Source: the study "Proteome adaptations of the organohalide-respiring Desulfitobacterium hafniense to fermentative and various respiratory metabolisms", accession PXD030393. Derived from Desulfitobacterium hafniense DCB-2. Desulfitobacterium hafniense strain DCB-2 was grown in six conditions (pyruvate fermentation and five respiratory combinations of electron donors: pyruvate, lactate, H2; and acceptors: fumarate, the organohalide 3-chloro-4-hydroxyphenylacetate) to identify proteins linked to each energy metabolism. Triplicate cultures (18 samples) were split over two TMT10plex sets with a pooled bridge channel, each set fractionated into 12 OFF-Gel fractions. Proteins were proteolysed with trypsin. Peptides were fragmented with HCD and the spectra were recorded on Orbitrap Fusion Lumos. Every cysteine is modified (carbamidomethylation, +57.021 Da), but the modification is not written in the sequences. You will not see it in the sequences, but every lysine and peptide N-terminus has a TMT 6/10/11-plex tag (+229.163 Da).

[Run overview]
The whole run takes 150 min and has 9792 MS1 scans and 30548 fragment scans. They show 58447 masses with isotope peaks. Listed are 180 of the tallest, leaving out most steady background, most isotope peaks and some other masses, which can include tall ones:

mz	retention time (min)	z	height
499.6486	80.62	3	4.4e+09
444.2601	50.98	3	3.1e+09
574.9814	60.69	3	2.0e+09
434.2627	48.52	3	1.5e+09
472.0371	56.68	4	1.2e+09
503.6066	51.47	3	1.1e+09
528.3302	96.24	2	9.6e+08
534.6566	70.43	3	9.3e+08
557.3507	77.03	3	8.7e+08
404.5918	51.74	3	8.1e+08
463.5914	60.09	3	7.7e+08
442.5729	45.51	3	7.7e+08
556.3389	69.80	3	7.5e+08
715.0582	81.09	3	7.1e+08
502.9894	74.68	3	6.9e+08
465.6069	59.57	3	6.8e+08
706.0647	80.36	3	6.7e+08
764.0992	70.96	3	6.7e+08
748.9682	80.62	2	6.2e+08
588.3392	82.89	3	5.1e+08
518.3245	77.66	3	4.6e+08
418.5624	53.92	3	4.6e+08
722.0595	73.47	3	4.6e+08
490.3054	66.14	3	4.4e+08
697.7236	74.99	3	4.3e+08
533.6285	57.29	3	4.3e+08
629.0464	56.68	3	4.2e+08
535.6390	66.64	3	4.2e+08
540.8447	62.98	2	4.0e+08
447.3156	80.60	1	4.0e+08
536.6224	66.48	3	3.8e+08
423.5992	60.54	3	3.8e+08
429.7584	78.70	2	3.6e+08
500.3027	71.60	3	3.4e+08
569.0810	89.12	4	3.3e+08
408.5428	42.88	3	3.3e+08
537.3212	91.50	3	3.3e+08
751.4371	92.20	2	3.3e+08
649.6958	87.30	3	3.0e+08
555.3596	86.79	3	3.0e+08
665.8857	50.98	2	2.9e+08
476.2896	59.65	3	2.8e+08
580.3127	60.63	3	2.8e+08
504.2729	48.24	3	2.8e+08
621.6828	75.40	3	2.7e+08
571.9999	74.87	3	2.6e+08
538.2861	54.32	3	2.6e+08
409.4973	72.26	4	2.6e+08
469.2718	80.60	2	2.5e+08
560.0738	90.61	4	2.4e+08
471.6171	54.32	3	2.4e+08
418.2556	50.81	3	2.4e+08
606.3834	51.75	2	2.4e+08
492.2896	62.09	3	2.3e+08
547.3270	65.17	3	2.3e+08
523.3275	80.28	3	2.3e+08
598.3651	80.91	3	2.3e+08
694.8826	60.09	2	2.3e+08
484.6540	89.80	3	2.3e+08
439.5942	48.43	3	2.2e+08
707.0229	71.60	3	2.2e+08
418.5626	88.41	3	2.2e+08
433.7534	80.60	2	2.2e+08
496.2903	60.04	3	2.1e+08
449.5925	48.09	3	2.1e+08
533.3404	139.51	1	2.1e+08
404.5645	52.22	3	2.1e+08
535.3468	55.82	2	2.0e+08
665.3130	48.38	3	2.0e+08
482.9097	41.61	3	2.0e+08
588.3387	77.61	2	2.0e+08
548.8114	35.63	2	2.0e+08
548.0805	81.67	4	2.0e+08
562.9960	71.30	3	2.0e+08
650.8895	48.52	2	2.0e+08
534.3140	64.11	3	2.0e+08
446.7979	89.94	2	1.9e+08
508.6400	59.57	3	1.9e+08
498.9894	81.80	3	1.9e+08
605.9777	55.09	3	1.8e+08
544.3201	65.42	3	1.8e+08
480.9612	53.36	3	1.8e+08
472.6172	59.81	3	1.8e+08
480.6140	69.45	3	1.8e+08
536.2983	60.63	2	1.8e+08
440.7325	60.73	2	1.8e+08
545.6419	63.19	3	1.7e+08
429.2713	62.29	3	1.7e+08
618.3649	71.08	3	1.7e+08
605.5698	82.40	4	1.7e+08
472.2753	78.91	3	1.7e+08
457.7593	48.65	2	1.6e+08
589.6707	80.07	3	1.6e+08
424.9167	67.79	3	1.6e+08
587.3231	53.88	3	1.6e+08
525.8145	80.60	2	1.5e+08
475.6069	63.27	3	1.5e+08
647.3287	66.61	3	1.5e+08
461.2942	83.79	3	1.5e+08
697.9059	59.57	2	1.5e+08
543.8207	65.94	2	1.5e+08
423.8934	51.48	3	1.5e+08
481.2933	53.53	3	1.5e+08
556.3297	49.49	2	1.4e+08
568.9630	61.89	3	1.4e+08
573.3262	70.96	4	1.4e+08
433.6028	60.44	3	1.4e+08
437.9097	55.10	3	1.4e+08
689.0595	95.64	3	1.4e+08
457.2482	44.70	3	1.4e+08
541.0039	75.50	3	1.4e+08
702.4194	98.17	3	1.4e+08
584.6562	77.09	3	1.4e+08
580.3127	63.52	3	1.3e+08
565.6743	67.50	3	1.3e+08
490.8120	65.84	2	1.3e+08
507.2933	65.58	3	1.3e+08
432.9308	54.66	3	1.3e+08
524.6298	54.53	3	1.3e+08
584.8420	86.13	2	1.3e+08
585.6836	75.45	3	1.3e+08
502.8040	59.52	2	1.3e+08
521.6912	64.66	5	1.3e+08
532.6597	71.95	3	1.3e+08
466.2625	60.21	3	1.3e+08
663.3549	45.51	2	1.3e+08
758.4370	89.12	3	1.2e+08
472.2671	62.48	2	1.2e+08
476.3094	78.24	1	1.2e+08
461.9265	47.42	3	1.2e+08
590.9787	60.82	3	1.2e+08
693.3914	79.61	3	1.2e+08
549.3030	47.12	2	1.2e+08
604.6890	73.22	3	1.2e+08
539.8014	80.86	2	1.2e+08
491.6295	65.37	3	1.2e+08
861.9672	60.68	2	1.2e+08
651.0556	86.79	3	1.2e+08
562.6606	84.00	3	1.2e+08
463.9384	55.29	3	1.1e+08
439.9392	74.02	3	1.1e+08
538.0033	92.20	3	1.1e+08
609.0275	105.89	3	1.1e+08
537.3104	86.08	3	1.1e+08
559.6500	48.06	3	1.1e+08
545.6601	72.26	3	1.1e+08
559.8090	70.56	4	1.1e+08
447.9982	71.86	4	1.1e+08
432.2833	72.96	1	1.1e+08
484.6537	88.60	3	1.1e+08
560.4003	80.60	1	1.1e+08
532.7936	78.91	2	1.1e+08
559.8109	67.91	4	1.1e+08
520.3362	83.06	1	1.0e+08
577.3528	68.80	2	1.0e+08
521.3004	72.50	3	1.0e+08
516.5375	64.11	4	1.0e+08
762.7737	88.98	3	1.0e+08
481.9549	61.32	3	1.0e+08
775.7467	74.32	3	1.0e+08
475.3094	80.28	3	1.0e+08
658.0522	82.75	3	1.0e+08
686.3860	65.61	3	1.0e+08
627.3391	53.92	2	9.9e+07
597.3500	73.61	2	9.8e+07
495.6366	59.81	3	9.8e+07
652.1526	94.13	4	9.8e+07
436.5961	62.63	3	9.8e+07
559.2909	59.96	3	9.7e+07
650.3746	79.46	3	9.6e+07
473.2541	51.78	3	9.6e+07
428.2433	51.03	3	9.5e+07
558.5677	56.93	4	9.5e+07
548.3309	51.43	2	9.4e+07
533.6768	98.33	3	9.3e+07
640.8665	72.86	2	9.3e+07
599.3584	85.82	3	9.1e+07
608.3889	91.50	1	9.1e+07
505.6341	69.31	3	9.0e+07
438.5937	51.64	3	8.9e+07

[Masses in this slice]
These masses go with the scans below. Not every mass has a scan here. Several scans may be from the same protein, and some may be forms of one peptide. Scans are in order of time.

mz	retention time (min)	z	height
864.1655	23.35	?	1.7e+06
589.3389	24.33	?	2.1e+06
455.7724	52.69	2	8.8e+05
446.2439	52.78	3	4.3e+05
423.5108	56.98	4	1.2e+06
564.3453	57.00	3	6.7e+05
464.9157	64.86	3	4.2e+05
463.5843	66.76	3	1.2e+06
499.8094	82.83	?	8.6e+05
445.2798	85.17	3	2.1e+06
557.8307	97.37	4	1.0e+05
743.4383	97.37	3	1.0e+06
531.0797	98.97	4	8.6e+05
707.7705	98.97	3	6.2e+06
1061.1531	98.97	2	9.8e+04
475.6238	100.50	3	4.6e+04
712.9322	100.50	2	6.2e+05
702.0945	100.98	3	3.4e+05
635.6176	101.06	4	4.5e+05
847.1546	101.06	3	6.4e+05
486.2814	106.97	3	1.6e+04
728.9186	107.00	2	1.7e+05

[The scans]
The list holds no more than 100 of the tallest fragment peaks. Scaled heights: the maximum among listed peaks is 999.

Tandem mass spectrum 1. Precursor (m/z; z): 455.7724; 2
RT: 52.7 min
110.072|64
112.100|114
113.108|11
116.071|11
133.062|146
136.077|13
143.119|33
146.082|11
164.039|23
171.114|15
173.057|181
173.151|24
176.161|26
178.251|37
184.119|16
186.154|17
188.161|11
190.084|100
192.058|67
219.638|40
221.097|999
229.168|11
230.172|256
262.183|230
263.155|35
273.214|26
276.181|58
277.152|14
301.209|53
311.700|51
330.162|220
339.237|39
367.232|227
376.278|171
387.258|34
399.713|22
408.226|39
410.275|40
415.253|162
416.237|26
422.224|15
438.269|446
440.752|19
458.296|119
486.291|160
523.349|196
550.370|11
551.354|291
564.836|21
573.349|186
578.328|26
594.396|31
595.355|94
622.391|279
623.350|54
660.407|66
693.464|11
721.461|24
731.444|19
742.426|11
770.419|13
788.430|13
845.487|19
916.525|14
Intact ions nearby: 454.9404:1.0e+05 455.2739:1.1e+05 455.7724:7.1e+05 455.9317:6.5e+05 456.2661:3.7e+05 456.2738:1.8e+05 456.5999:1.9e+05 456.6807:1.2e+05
Fragment annotation: y1 +N (133.062), y2 +G (190.084), b1 +H (367.232), b2 +A (438.269), b3 +I (551.354), b4 +A (622.391), b4++ (311.700), b5 +V (721.461), y2-NH3 (173.057), a1 (339.237), a2 (410.275), a4 (594.396), a5 (693.464), Imm-H (110.072), intact tag (230.172)
ID: HAIAVGN (prob. 98%)

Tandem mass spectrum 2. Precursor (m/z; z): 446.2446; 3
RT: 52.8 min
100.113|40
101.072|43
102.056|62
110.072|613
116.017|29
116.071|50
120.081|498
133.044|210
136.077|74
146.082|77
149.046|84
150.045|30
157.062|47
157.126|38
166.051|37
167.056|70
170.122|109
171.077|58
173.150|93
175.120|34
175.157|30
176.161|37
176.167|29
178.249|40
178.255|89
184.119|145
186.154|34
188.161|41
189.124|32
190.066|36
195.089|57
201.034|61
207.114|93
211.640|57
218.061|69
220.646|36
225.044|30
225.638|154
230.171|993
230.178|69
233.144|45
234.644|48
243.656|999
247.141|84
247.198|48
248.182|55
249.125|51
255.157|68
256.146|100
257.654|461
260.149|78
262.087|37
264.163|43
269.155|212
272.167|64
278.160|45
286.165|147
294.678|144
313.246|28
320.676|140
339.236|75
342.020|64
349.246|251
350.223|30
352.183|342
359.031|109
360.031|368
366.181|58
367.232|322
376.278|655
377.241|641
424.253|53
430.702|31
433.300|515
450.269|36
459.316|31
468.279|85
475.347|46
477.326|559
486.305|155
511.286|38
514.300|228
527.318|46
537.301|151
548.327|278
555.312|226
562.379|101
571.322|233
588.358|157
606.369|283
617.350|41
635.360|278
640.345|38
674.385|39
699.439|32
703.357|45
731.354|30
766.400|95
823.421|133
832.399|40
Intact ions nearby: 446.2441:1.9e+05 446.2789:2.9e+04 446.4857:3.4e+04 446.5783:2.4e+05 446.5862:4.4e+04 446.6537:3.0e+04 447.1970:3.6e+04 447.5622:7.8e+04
Fragment annotation: y1 +K (376.278), y2 +T (477.326), y3 +Q[Deamidated] (606.369), y4 +C (766.400), y5 +G (823.421), b1 +F (377.241), b2 +H (514.300), b2++ (257.654), b3 +G (571.322), b3++ (286.165), b4 +C (731.354), b4++ (366.181), b5++ +Q[Deamidated] (430.702), y2-H2O (459.316), y3-H2O (588.358), a1 (349.246), a2 (486.305), a4 (703.357), Imm-H (110.072), Imm-F (120.081), Imm-C(cam) (133.044), intact tag (230.171)
ID: FHGCQ[Deamidated]TK (prob. 99%)

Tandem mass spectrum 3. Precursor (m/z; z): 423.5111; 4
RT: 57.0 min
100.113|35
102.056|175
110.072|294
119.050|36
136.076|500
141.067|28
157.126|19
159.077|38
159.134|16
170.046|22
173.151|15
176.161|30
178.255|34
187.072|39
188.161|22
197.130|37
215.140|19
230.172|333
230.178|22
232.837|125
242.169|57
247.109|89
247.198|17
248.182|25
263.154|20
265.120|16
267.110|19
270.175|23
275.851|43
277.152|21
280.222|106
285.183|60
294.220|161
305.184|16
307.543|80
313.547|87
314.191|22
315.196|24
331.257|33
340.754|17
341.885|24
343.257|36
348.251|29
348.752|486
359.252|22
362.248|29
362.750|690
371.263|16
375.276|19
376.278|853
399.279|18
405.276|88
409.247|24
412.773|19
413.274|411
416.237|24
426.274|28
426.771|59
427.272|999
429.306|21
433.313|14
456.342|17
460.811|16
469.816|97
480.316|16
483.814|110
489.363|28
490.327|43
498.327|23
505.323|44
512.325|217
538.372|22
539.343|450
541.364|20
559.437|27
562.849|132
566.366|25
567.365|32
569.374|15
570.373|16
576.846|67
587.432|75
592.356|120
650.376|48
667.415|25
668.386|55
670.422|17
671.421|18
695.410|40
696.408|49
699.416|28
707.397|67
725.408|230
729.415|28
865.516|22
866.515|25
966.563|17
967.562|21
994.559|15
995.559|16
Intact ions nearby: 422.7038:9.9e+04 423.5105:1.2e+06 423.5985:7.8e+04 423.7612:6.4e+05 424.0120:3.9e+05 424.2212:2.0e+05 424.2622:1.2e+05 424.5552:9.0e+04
Fragment annotation: y1 +K (376.278), y2 +Y (539.343), y2++ (270.175), y3 +E (668.386), y4 +G (725.408), b1 +K (587.432), b1++ (294.220), b2++ +H (362.750), b2+++ (242.169), b3++ +E (427.272), b3+++ (285.183), b4++ +I (483.814), b5++ +G (512.325), b5+++ (341.885), b6++ +E (576.846), y1-NH3 (359.252), y3-H2O (650.376), y4-H2O (707.397), a1 (559.437), int GE-CO (159.077), int GE (187.072), int HE (267.110), Imm-E (102.056), Imm-H (110.072), Imm-Y (136.076), intact tag (230.172)
ID: KHEIGEYK (prob. 99%)

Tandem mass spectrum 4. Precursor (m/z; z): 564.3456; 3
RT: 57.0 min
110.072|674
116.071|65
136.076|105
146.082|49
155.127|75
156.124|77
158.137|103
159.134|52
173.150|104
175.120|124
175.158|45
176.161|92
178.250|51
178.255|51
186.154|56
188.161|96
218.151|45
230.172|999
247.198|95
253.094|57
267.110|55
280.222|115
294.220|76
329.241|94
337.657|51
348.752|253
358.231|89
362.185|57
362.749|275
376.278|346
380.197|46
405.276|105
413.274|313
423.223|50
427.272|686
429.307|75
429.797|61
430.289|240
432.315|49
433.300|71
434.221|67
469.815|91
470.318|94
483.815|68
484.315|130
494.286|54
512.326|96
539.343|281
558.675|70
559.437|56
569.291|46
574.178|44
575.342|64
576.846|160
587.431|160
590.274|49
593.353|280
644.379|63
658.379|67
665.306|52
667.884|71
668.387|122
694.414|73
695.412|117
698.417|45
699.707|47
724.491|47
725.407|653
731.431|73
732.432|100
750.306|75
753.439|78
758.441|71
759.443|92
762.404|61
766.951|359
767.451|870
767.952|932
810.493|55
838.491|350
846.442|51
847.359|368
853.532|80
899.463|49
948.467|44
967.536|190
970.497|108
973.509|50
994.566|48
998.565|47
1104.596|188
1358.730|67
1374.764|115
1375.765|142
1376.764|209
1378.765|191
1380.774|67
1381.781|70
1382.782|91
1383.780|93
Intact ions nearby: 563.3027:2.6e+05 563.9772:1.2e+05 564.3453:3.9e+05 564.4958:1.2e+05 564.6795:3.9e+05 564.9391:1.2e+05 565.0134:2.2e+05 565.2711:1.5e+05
The same neutral mass as scan 3, at another charge and at about the same time. Recurring here: scan 3's b3++, b4++, b5++, b6++, y1, y2, y3 and y4.
Fragment annotation: y1 +K (376.278), y2 +Y (539.343), y3 +E (668.387), y4 +G (725.407), y5 +I (838.491), y6 +E (967.536), y7 +H (1104.596), b1 +K (587.431), b1++ (294.220), b2 +H (724.491), b2++ (362.749), b3 +E (853.532), b3++ (427.272), b4++ +I (483.815), b5++ +G (512.326), b6++ +E (576.846), b7++ +Y (658.379), a1 (559.437), precursor-NH3+++ (558.675), int HEI-H2O (362.185), int HEI (380.197), Imm-H (110.072), Imm-Y (136.076), intact tag (230.172)
ID: KHEIGEYK (prob. 99%)

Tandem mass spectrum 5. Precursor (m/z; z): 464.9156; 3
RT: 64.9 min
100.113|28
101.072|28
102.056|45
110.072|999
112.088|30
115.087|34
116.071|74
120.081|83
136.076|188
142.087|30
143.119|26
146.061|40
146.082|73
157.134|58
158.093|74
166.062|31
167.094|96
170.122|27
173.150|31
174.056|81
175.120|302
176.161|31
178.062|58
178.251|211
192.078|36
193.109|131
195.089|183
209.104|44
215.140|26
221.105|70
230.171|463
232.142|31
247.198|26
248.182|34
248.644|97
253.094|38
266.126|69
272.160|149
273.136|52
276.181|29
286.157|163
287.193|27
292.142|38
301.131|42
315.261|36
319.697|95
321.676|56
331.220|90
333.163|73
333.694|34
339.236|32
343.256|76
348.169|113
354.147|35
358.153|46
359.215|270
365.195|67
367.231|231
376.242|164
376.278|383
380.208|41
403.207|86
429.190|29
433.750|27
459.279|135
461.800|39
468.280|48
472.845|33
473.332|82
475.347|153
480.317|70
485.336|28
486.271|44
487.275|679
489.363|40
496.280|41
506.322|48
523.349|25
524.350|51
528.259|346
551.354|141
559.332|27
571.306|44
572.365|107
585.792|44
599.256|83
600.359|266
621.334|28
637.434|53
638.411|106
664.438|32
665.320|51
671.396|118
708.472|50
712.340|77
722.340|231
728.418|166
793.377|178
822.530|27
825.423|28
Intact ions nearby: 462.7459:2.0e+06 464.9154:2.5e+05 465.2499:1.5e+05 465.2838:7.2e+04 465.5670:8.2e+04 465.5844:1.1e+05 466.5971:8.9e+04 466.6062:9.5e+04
Fragment annotation: y1 +R (175.120), y2 +W[Trp->Kynurenin] (365.195), y3 +Y (528.259), y4 +H (665.320), y4++ (333.163), y5 +G (722.340), y6 +A (793.377), b1 +E (359.215), b2 +Q (487.275), b3 +L (600.359), b4 +A (671.396), b5 +G (728.418), y1-NH3 (158.093), y2-NH3 (348.169), a1 (331.220), a2 (459.279), a3 (572.365), int GH-CO (167.094), int GH (195.089), int AGH (266.126), int HY-CO (273.136), int HY (301.131), int YW[Trp->Kynurenin] (354.147), int GHY (358.153), int AGHY (429.190), Imm-Q (101.072), Imm-E (102.056), Imm-H (110.072), Imm-R-NH3 (112.088), Imm-Y (136.076), intact tag (230.171)
ID: EQLAGHYW[Trp->Kynurenin]R (prob. 90%)

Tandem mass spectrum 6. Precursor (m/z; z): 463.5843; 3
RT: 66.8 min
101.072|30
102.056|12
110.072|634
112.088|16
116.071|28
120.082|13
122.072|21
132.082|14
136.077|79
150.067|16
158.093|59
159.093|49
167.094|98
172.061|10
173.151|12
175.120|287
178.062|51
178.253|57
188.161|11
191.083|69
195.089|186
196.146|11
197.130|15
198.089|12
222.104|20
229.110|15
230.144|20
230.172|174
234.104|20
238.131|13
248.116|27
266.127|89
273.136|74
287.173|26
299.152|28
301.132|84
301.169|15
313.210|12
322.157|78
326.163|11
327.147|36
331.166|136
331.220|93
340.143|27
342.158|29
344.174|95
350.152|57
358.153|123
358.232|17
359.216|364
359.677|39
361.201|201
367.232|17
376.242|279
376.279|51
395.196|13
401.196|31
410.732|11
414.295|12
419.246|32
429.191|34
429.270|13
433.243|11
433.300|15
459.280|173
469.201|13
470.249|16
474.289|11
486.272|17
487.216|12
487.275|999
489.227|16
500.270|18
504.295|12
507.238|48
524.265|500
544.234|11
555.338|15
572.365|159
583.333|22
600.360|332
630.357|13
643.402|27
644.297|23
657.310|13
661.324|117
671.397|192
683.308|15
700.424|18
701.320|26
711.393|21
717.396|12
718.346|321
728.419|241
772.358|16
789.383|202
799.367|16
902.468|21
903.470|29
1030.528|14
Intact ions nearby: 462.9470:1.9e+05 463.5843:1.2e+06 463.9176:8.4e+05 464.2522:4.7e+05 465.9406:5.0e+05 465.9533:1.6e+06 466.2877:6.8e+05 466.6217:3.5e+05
Relative to scan 5, this peptide measures about 3.99 Da lighter. The peaks in common include that scan's b1, b2, b3, b4, b5 and y1. Moved by the same mass, divided by the ion's charge: that scan's y2 to 361.201, y3 to 524.265, y4 to 661.324, y4++ to 331.166, y5 to 718.346.
Fragment annotation: y1 +R (175.120), y2 +W (361.201), y3 +Y (524.265), y4 +H (661.324), y4++ (331.166), y5 +G (718.346), y5++ (359.677), y6 +A (789.383), y6++ (395.196), y7 +L (902.468), y8 +Q (1030.528), b1 +E (359.216), b2 +Q (487.275), b3 +L (600.360), b4 +A (671.397), b5 +G (728.419), b6++ +H (433.243), y1-NH3 (158.093), y2-NH3 (344.174), y3-NH3 (507.238), y4-NH3 (644.297), y5-NH3 (701.320), y6-NH3 (772.358), b2-NH3 (470.249), b3-NH3 (583.333), b5-NH3 (711.393), a1 (331.220), a2 (459.280), a3 (572.365), a4 (643.402), a5 (700.424), int GH-CO (167.094), int GH (195.089), int AGH (266.127), int HY-CO (273.136), int HY (301.132), int YW-CO (322.157), int YW (350.152), int GHY (358.153), int AGHY (429.191), int GHYW (544.234), Imm-Q (101.072), Imm-E (102.056), Imm-H (110.072), Imm-R-NH3 (112.088), Imm-Y (136.077), Imm-W (159.093), intact tag (230.172)
ID: EQLAGHYWR (prob. 99%)

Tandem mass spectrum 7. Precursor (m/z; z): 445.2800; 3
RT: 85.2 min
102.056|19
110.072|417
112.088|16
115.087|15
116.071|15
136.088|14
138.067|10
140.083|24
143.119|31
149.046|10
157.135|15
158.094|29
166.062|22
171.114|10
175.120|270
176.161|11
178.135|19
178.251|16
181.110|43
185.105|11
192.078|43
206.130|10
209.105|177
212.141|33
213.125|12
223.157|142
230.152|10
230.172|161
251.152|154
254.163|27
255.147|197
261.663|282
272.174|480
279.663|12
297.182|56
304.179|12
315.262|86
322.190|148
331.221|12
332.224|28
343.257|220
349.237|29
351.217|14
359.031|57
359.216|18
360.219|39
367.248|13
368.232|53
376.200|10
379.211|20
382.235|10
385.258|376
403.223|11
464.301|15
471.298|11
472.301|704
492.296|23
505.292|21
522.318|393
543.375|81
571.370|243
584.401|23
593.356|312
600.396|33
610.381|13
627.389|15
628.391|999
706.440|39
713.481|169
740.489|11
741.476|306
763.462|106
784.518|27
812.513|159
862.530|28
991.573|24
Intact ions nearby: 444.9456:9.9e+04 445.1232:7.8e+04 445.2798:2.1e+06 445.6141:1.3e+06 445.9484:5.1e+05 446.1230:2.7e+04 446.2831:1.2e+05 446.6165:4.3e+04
Fragment annotation: y1 +R (175.120), y2 +P (272.174), y3 +L (385.258), y4 +H (522.318), y4++ (261.663), y5 +A (593.356), y5++ (297.182), y6 +L (706.440), y7 +G (763.462), y7++ (382.235), y8 +V (862.530), y9 +E (991.573), b1 +L (343.257), b2 +E (472.301), b3 +V (571.370), b4 +G (628.391), b5 +L (741.476), b6 +A (812.513), y1-NH3 (158.094), y2-H2O (254.163), y2-NH3 (255.147), y3-H2O (367.248), y3-NH3 (368.232), y4-NH3 (505.292), b4-H2O (610.381), a1 (315.262), a3 (543.375), a4 (600.396), a5 (713.481), a6 (784.518), int GL-CO (143.119), int GL (171.114), int AH-CO (181.110), int AH (209.105), int HL-CO (223.157), int HL (251.152), int LAH (322.190), int GLAH (379.211), Imm-E (102.056), Imm-H (110.072), Imm-R-NH3 (112.088), intact tag (230.172)
ID: LEVGLAHLPR (prob. 99%)

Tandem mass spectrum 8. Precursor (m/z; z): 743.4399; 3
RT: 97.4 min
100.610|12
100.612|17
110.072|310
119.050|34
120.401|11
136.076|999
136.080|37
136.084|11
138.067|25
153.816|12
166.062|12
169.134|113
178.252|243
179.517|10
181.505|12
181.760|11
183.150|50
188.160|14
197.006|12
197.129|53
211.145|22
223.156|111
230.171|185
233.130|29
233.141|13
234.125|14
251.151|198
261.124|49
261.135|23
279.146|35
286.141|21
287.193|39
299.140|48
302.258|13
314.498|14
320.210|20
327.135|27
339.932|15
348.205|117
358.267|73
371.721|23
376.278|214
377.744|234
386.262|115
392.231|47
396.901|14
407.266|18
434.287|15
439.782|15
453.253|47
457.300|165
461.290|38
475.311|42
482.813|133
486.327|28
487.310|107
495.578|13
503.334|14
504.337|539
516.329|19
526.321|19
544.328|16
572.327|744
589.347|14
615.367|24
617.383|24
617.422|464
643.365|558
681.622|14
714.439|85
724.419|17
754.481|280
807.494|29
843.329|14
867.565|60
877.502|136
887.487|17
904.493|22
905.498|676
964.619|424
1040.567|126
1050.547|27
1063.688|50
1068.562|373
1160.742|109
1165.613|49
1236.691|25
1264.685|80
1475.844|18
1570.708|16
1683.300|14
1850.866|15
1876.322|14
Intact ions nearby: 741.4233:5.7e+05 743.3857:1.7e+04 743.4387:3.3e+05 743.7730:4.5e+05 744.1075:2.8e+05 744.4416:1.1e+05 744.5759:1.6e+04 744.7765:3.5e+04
Fragment annotation: y1 +K (376.278), y2 +Q (504.337), y3 +L (617.422), y4 +H (754.481), y4++ (377.744), y5 +L (867.565), y5++ (434.287), y6 +P (964.619), y6++ (482.813), y7 +V (1063.688), y8 +P (1160.742), b1 +G (287.193), b2 +V (386.262), b3 +A (457.300), b4 +N[Deamidated] (572.327), b5 +A (643.365), b7 +VY (905.498), b8 +Y (1068.562), b9 +P (1165.613), b10 +V (1264.685), y2-H2O (486.327), y2-NH3 (487.310), b6-H2O (724.419), b7-H2O (887.487), b8-H2O (1050.547), a2 (358.267), a4 (544.328), a5 (615.367), a7 (877.502), a8 (1040.567), a10 (1236.691), int PV-CO (169.134), int PL-CO (183.150), int PV (197.129), int PL (211.145), int LH-CO (223.156), int YP-CO (233.130), int LH (251.151), int YP (261.124), int VAN[Deamidated] (286.141), int YY-CO (299.140), int YY (327.135), int PLH (348.205), int PVPL (407.266), int PLHL (461.290), int PLHLQ (589.347), Imm-H (110.072), Imm-Y (136.076), intact tag (230.171)
ID: GVAN[Deamidated]AVYYPVPLHLQK (prob. 99%)

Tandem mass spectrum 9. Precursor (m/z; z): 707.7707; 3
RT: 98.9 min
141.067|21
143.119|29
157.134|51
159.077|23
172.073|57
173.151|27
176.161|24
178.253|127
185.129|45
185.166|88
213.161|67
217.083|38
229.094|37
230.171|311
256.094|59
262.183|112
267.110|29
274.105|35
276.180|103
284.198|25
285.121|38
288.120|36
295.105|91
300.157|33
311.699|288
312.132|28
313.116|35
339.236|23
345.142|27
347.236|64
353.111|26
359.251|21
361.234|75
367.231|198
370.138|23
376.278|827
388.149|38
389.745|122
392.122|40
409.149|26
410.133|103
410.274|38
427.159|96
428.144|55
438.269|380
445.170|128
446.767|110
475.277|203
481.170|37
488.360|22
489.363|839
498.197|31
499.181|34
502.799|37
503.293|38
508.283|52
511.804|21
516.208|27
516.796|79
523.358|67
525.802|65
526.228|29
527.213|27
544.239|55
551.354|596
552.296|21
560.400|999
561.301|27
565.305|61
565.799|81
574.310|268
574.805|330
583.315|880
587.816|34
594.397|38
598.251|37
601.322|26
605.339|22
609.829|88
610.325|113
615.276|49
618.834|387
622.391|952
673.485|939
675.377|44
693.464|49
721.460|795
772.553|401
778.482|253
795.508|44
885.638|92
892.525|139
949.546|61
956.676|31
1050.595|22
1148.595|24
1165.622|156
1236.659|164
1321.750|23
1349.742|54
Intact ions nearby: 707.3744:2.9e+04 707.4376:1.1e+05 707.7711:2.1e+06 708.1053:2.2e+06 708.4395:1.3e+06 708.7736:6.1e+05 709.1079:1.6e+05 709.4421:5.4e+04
Against scan 1, the neutral mass is about 1210.76 Da heavier. Shared peaks include scan 1's b1, b2, b3, b4, b4++ and b5.
Fragment annotation: y1 +K (376.278), y2 +L (489.363), y3 +A (560.400), y4 +I (673.485), y5 +V (772.553), y6 +L (885.638), y7 +A (956.676), b1 +H (367.231), b2 +A (438.269), b3 +I (551.354), b3++ (276.180), b4 +A (622.391), b4++ (311.699), b5 +V (721.460), b5++ (361.234), b6 +G (778.482), b6++ (389.745), b7 +N (892.525), b7++ (446.767), b8 +G (949.546), b8++ (475.277), b9 +T (1050.595), b9++ (525.802), b10 +D (1165.622), b10++ (583.315), b11 +A (1236.659), b11++ (618.834), b12 +L (1349.742), b12++ (675.377), y1-NH3 (359.251), b9-H2O++ (516.796), b10-NH3 (1148.595), b10-H2O++ (574.310), b10-NH3++ (574.805), b11-H2O++ (609.829), b11-NH3++ (610.325), a1 (339.236), a2 (410.274), a3 (523.358), a4 (594.397), a5 (693.464), a12 (1321.750), int GT-H2O (141.067), int AI-CO (157.134), int GT (159.077), int GN (172.073), int AI (185.129), int LV-CO (185.166), int LV (213.161), int TD (217.083), int GNG (229.094), int GTD-H2O (256.094), int GTD (274.105), int IAV (284.198), int TDA (288.120), int DAL (300.157), int GTDA (345.142), int NGTD (388.149), intact tag (230.171)
ID: HAIAVGNGTDALVIALK (prob. 99%)

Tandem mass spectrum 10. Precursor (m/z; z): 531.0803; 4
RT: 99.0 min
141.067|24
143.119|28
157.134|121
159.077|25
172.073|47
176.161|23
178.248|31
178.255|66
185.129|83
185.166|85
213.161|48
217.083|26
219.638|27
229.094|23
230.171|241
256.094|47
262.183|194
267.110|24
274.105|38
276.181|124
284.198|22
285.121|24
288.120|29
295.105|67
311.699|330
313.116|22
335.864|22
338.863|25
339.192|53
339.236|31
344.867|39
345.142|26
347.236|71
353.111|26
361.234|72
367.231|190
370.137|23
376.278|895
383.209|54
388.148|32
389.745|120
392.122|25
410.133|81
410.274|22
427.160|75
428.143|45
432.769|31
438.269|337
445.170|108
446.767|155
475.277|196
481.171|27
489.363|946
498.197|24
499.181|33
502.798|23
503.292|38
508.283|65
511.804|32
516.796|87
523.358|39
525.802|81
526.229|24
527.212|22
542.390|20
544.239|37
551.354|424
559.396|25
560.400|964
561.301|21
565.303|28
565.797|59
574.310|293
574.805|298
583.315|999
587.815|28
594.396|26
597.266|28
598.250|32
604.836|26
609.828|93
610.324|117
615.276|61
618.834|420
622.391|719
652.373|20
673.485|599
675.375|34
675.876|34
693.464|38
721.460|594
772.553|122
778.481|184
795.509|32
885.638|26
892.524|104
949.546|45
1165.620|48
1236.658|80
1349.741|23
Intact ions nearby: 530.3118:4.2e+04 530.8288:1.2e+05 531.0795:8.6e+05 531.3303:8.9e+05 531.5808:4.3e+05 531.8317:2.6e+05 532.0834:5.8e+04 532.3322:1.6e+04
Same neutral mass as scan 9, at another charge and at about the same time. The peaks in common include that scan's b12, b12++, y1, y2, y3, y4, y5 and y6.
Fragment annotation: y1 +K (376.278), y2 +L (489.363), y3 +A (560.400), y4 +I (673.485), y5 +V (772.553), y6 +L (885.638), b1 +H (367.231), b2 +A (438.269), b2++ (219.638), b3 +I (551.354), b3++ (276.181), b4 +A (622.391), b4++ (311.699), b5 +V (721.460), b5++ (361.234), b6 +G (778.481), b6++ (389.745), b7 +N (892.524), b7++ (446.767), b8 +G (949.546), b8++ (475.277), b9++ +T (525.802), b10 +D (1165.620), b10++ (583.315), b11 +A (1236.658), b11++ (618.834), b12 +L (1349.741), b12++ (675.375), y3-H2O (542.390), b9-H2O++ (516.796), b10-H2O++ (574.310), b10-NH3++ (574.805), b11-H2O++ (609.828), b11-NH3++ (610.324), a1 (339.236), a2 (410.274), a3 (523.358), a4 (594.396), a5 (693.464), int GT-H2O (141.067), int AI-CO (157.134), int GT (159.077), int GN (172.073), int AI (185.129), int LV-CO (185.166), int LV (213.161), int TD (217.083), int GNG (229.094), int GTD-H2O (256.094), int GTD (274.105), int IAV (284.198), int TDA (288.120), int GTDA (345.142), int NGTD (388.148), intact tag (230.171), b12++ isotope (675.876)
ID: HAIAVGNGTDALVIALK (prob. 99%)

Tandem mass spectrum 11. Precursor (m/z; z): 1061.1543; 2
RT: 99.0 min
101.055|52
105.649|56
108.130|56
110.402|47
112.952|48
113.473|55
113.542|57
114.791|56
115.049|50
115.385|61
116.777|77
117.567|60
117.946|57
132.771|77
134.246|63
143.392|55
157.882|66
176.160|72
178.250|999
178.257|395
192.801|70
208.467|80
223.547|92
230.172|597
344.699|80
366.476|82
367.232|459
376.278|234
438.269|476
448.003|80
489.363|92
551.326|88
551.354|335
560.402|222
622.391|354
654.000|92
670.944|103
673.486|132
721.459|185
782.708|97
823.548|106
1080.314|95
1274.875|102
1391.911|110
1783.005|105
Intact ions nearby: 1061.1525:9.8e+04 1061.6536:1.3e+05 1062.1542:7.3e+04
The same neutral mass as scan 10, in a different charge state and at about the same time. The peaks in common include that scan's b2, b3, b4, b5, y1, y2, y3 and y4.
Fragment annotation: y1 +K (376.278), y2 +L (489.363), y3 +A (560.402), y4 +I (673.486), b1 +H (367.232), b2 +A (438.269), b3 +I (551.354), b4 +A (622.391), b5 +V (721.459), intact tag (230.172)
ID: HAIAVGNGTDALVIALK (prob. 99%)

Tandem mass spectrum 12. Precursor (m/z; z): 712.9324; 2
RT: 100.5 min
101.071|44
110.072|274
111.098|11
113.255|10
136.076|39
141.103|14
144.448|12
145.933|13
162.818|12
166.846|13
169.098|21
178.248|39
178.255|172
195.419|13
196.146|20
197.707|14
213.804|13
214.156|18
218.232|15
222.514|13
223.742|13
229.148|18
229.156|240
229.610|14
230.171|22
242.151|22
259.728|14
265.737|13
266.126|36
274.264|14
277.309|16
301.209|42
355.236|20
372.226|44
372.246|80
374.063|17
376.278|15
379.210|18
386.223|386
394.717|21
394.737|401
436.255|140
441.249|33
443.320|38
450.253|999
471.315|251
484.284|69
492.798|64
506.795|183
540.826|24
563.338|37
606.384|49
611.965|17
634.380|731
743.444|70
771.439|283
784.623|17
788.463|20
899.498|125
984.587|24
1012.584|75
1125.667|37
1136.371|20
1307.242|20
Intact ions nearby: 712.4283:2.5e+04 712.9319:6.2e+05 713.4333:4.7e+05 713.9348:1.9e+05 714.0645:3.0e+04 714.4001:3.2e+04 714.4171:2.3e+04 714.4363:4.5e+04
Fragment annotation: y2 +PL (229.156), b1 +A (301.209), b2 +A (372.246), b3 +V (471.315), b4 +Y (634.380), b5 +H (771.439), b5++ (386.223), b6 +Q (899.498), b6++ (450.253), b7 +L (1012.584), b7++ (506.795), b8 +L (1125.667), b8++ (563.338), b6-H2O++ (441.249), a3 (443.320), a4 (606.384), a5 (743.444), a7 (984.587), int AP-CO (141.103), int AP (169.098), int QL-CO (214.156), int QL (242.151), int HQ (266.126), int QLL (355.236), int HQL (379.210), Imm-Q (101.071), Imm-H (110.072), Imm-Y (136.076), intact tag (230.171)
ID: AAVYHQLLAPL (prob. 99%)

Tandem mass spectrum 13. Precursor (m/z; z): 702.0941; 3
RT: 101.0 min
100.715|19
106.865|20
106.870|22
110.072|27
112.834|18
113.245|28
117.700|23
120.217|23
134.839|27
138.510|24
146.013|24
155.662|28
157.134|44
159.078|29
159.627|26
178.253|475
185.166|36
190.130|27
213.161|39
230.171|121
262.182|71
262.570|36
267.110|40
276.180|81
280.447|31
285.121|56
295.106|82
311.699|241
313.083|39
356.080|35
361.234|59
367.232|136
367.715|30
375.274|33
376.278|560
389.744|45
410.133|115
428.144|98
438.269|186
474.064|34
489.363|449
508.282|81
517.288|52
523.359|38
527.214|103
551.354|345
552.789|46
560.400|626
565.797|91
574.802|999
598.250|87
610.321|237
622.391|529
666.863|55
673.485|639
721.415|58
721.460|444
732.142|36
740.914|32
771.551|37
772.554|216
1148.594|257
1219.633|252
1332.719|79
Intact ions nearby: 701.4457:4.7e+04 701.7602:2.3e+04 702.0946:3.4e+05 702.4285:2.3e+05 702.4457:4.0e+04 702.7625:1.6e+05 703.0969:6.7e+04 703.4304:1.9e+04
Compared with scan 9, this peptide measures about 17.03 Da lighter. Shared peaks include that scan's b5, b5++, b6++, y1, y2, y3, y4 and y5. Shifted by that mass, divided by the ion's charge: scan 9's b9++ to 517.288, b10 to 1148.594, b10++ to 574.802, b11 to 1219.633, b11++ to 610.321.
Fragment annotation: y1 +K (376.278), y2 +L (489.363), y3 +A (560.400), y4 +I (673.485), y5 +V (772.554), b1 +H (367.232), b2 +A (438.269), b3 +I (551.354), b3++ (276.180), b4 +A (622.391), b4++ (311.699), b5 +V (721.460), b5++ (361.234), b6++ +G (389.744), b9++ +N[Ammonia-loss]GT (517.288), b10 +D (1148.594), b10++ (574.802), b11 +A (1219.633), b11++ (610.321), b12 +L (1332.719), b12++ (666.863), b9-H2O++ (508.282), b10-H2O++ (565.797), a3 (523.359), int GT (159.078), int LV-CO (185.166), int LV (213.161), Imm-H (110.072), intact tag (230.171)
ID: HAIAVGN[Ammonia-loss]GTDALVIALK (prob. 70%)

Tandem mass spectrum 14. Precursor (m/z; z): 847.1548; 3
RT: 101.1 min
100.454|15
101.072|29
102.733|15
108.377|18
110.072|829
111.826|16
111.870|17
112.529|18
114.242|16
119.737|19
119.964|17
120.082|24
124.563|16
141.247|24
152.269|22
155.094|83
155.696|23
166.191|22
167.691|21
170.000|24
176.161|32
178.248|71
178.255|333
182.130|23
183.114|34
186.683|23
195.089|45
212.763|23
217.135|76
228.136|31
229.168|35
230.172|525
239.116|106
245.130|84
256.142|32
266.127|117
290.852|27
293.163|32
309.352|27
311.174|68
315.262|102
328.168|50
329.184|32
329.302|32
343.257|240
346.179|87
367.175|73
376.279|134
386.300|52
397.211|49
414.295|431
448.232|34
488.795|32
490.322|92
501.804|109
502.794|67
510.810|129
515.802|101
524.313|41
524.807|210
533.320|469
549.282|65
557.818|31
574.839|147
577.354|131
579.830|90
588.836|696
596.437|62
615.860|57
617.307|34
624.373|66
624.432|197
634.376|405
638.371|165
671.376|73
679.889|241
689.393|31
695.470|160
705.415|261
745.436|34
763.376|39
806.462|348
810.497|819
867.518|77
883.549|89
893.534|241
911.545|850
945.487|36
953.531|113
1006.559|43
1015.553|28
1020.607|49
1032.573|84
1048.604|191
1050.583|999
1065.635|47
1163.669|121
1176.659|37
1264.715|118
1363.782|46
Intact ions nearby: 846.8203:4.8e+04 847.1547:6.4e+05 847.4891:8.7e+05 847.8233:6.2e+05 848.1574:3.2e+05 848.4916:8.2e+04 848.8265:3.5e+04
Fragment annotation: y1 +K (376.279), y2 +N (490.322), y3 +S (577.354), y4 +G (634.376), y5 +A (705.415), y6 +T (806.462), y7 +F (953.531), y8 +P (1050.583), y9 +L (1163.669), y10 +T (1264.715), y11 +V (1363.782), b1 +L (343.257), b2 +A (414.295), b4 +PL (624.432), b5 +A (695.470), b6 +D (810.497), b7 +T (911.545), b8 +H (1048.604), b8++ (524.807), b9 +Q (1176.659), b9++ (588.836), b10++ +V (638.371), b12++ +TL (745.436), y8-H2O (1032.573), b7-H2O (893.534), b8-H2O++ (515.802), b9-H2O++ (579.830), b11-H2O++ (679.889), a1 (315.262), a2 (386.300), a4 (596.437), a7 (883.549), a8 (1020.607), int PF-CO (217.135), int QV (228.136), int TH (239.116), int PF (245.130), int HQ (266.127), int QVT-H2O (311.174), int PFT-H2O (328.168), int QVT (329.184), int PFT (346.179), int THQ (367.175), int PLAD (397.211), Imm-Q (101.072), Imm-H (110.072), Imm-F (120.082), intact tag (230.172)
ID: LAPLADTHQVTLPFTAGSNK (prob. 99%)

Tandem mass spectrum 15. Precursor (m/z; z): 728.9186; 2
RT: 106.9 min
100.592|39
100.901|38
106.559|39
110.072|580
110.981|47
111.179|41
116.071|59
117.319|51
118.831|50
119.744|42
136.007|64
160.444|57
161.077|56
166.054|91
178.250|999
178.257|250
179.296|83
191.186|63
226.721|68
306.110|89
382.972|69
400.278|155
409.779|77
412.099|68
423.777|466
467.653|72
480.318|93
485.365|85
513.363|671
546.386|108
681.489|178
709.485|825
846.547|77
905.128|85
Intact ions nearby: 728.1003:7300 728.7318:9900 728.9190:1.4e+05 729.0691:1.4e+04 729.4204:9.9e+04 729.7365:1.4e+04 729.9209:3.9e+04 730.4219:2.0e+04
Fragment annotation: y1 +M[Oxidation] (166.054), b2 +GI (400.278), b3 +I (513.363), b5 +PV (709.485), b6 +H (846.547), b6++ (423.777), b7++ +I (480.318), a3 (485.365), a5 (681.489), Imm-H (110.072)
ID: GIIPVHIFGQM[Oxidation] (prob. 98%)

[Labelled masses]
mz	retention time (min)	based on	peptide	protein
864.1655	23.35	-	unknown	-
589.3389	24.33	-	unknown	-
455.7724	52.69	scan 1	HAIAVGN	Glutamine--scyllo-inositol transaminase (B8FWJ6)
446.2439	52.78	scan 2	FHGCQ[Deamidated]TK	Glutamine--scyllo-inositol transaminase (B8FWJ6)
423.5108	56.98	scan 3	KHEIGEYK	NERD domain protein (B8FVB2)
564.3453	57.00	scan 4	KHEIGEYK	NERD domain protein (B8FVB2)
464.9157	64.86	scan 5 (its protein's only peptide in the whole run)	EQLAGHYW[Trp->Kynurenin]R	Uncharacterized protein (B8G0Z5) (rests on one peptide)
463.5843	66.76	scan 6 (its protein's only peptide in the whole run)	EQLAGHYWR	Uncharacterized protein (B8G0Z5) (rests on one peptide)
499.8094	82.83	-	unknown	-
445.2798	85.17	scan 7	LEVGLAHLPR	NERD domain protein (B8FVB2)
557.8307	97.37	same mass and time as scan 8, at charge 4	GVAN[Deamidated]AVYYPVPLHLQK	Glutamine--scyllo-inositol transaminase (B8FWJ6)
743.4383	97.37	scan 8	GVAN[Deamidated]AVYYPVPLHLQK	Glutamine--scyllo-inositol transaminase (B8FWJ6)
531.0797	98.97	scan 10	HAIAVGNGTDALVIALK	Glutamine--scyllo-inositol transaminase (B8FWJ6)
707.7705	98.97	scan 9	HAIAVGNGTDALVIALK	Glutamine--scyllo-inositol transaminase (B8FWJ6)
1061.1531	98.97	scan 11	HAIAVGNGTDALVIALK	Glutamine--scyllo-inositol transaminase (B8FWJ6)
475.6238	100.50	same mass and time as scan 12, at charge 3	AAVYHQLLAPL	Glutamine--scyllo-inositol transaminase (B8FWJ6)
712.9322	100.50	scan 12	AAVYHQLLAPL	Glutamine--scyllo-inositol transaminase (B8FWJ6)
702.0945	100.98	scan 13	HAIAVGN[Ammonia-loss]GTDALVIALK (uncertain)	Glutamine--scyllo-inositol transaminase (B8FWJ6), if the peptide is right
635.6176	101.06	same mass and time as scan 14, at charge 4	LAPLADTHQVTLPFTAGSNK	Glutamine--scyllo-inositol transaminase (B8FWJ6)
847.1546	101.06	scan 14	LAPLADTHQVTLPFTAGSNK	Glutamine--scyllo-inositol transaminase (B8FWJ6)
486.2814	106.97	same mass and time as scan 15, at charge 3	GIIPVHIFGQM[Oxidation]	Glutamine--scyllo-inositol transaminase (B8FWJ6)
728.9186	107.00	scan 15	GIIPVHIFGQM[Oxidation]	Glutamine--scyllo-inositol transaminase (B8FWJ6)

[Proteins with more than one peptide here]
- Scans 1, 2, 8, 9, 10, 11, 12, 14 and 15: 7 peptides of Glutamine--scyllo-inositol transaminase (Dhaf_4493, B8FWJ6). These scans cover residues 53-69, 127-137, 213-219, 257-283 and 307-322 of its 370 residues. Scan 13 may belong here too.
- Scans 3, 4 and 7: 2 peptides of NERD domain protein (Dhaf_2594, B8FVB2). These scans cover residues 58-75 of its 311 residues.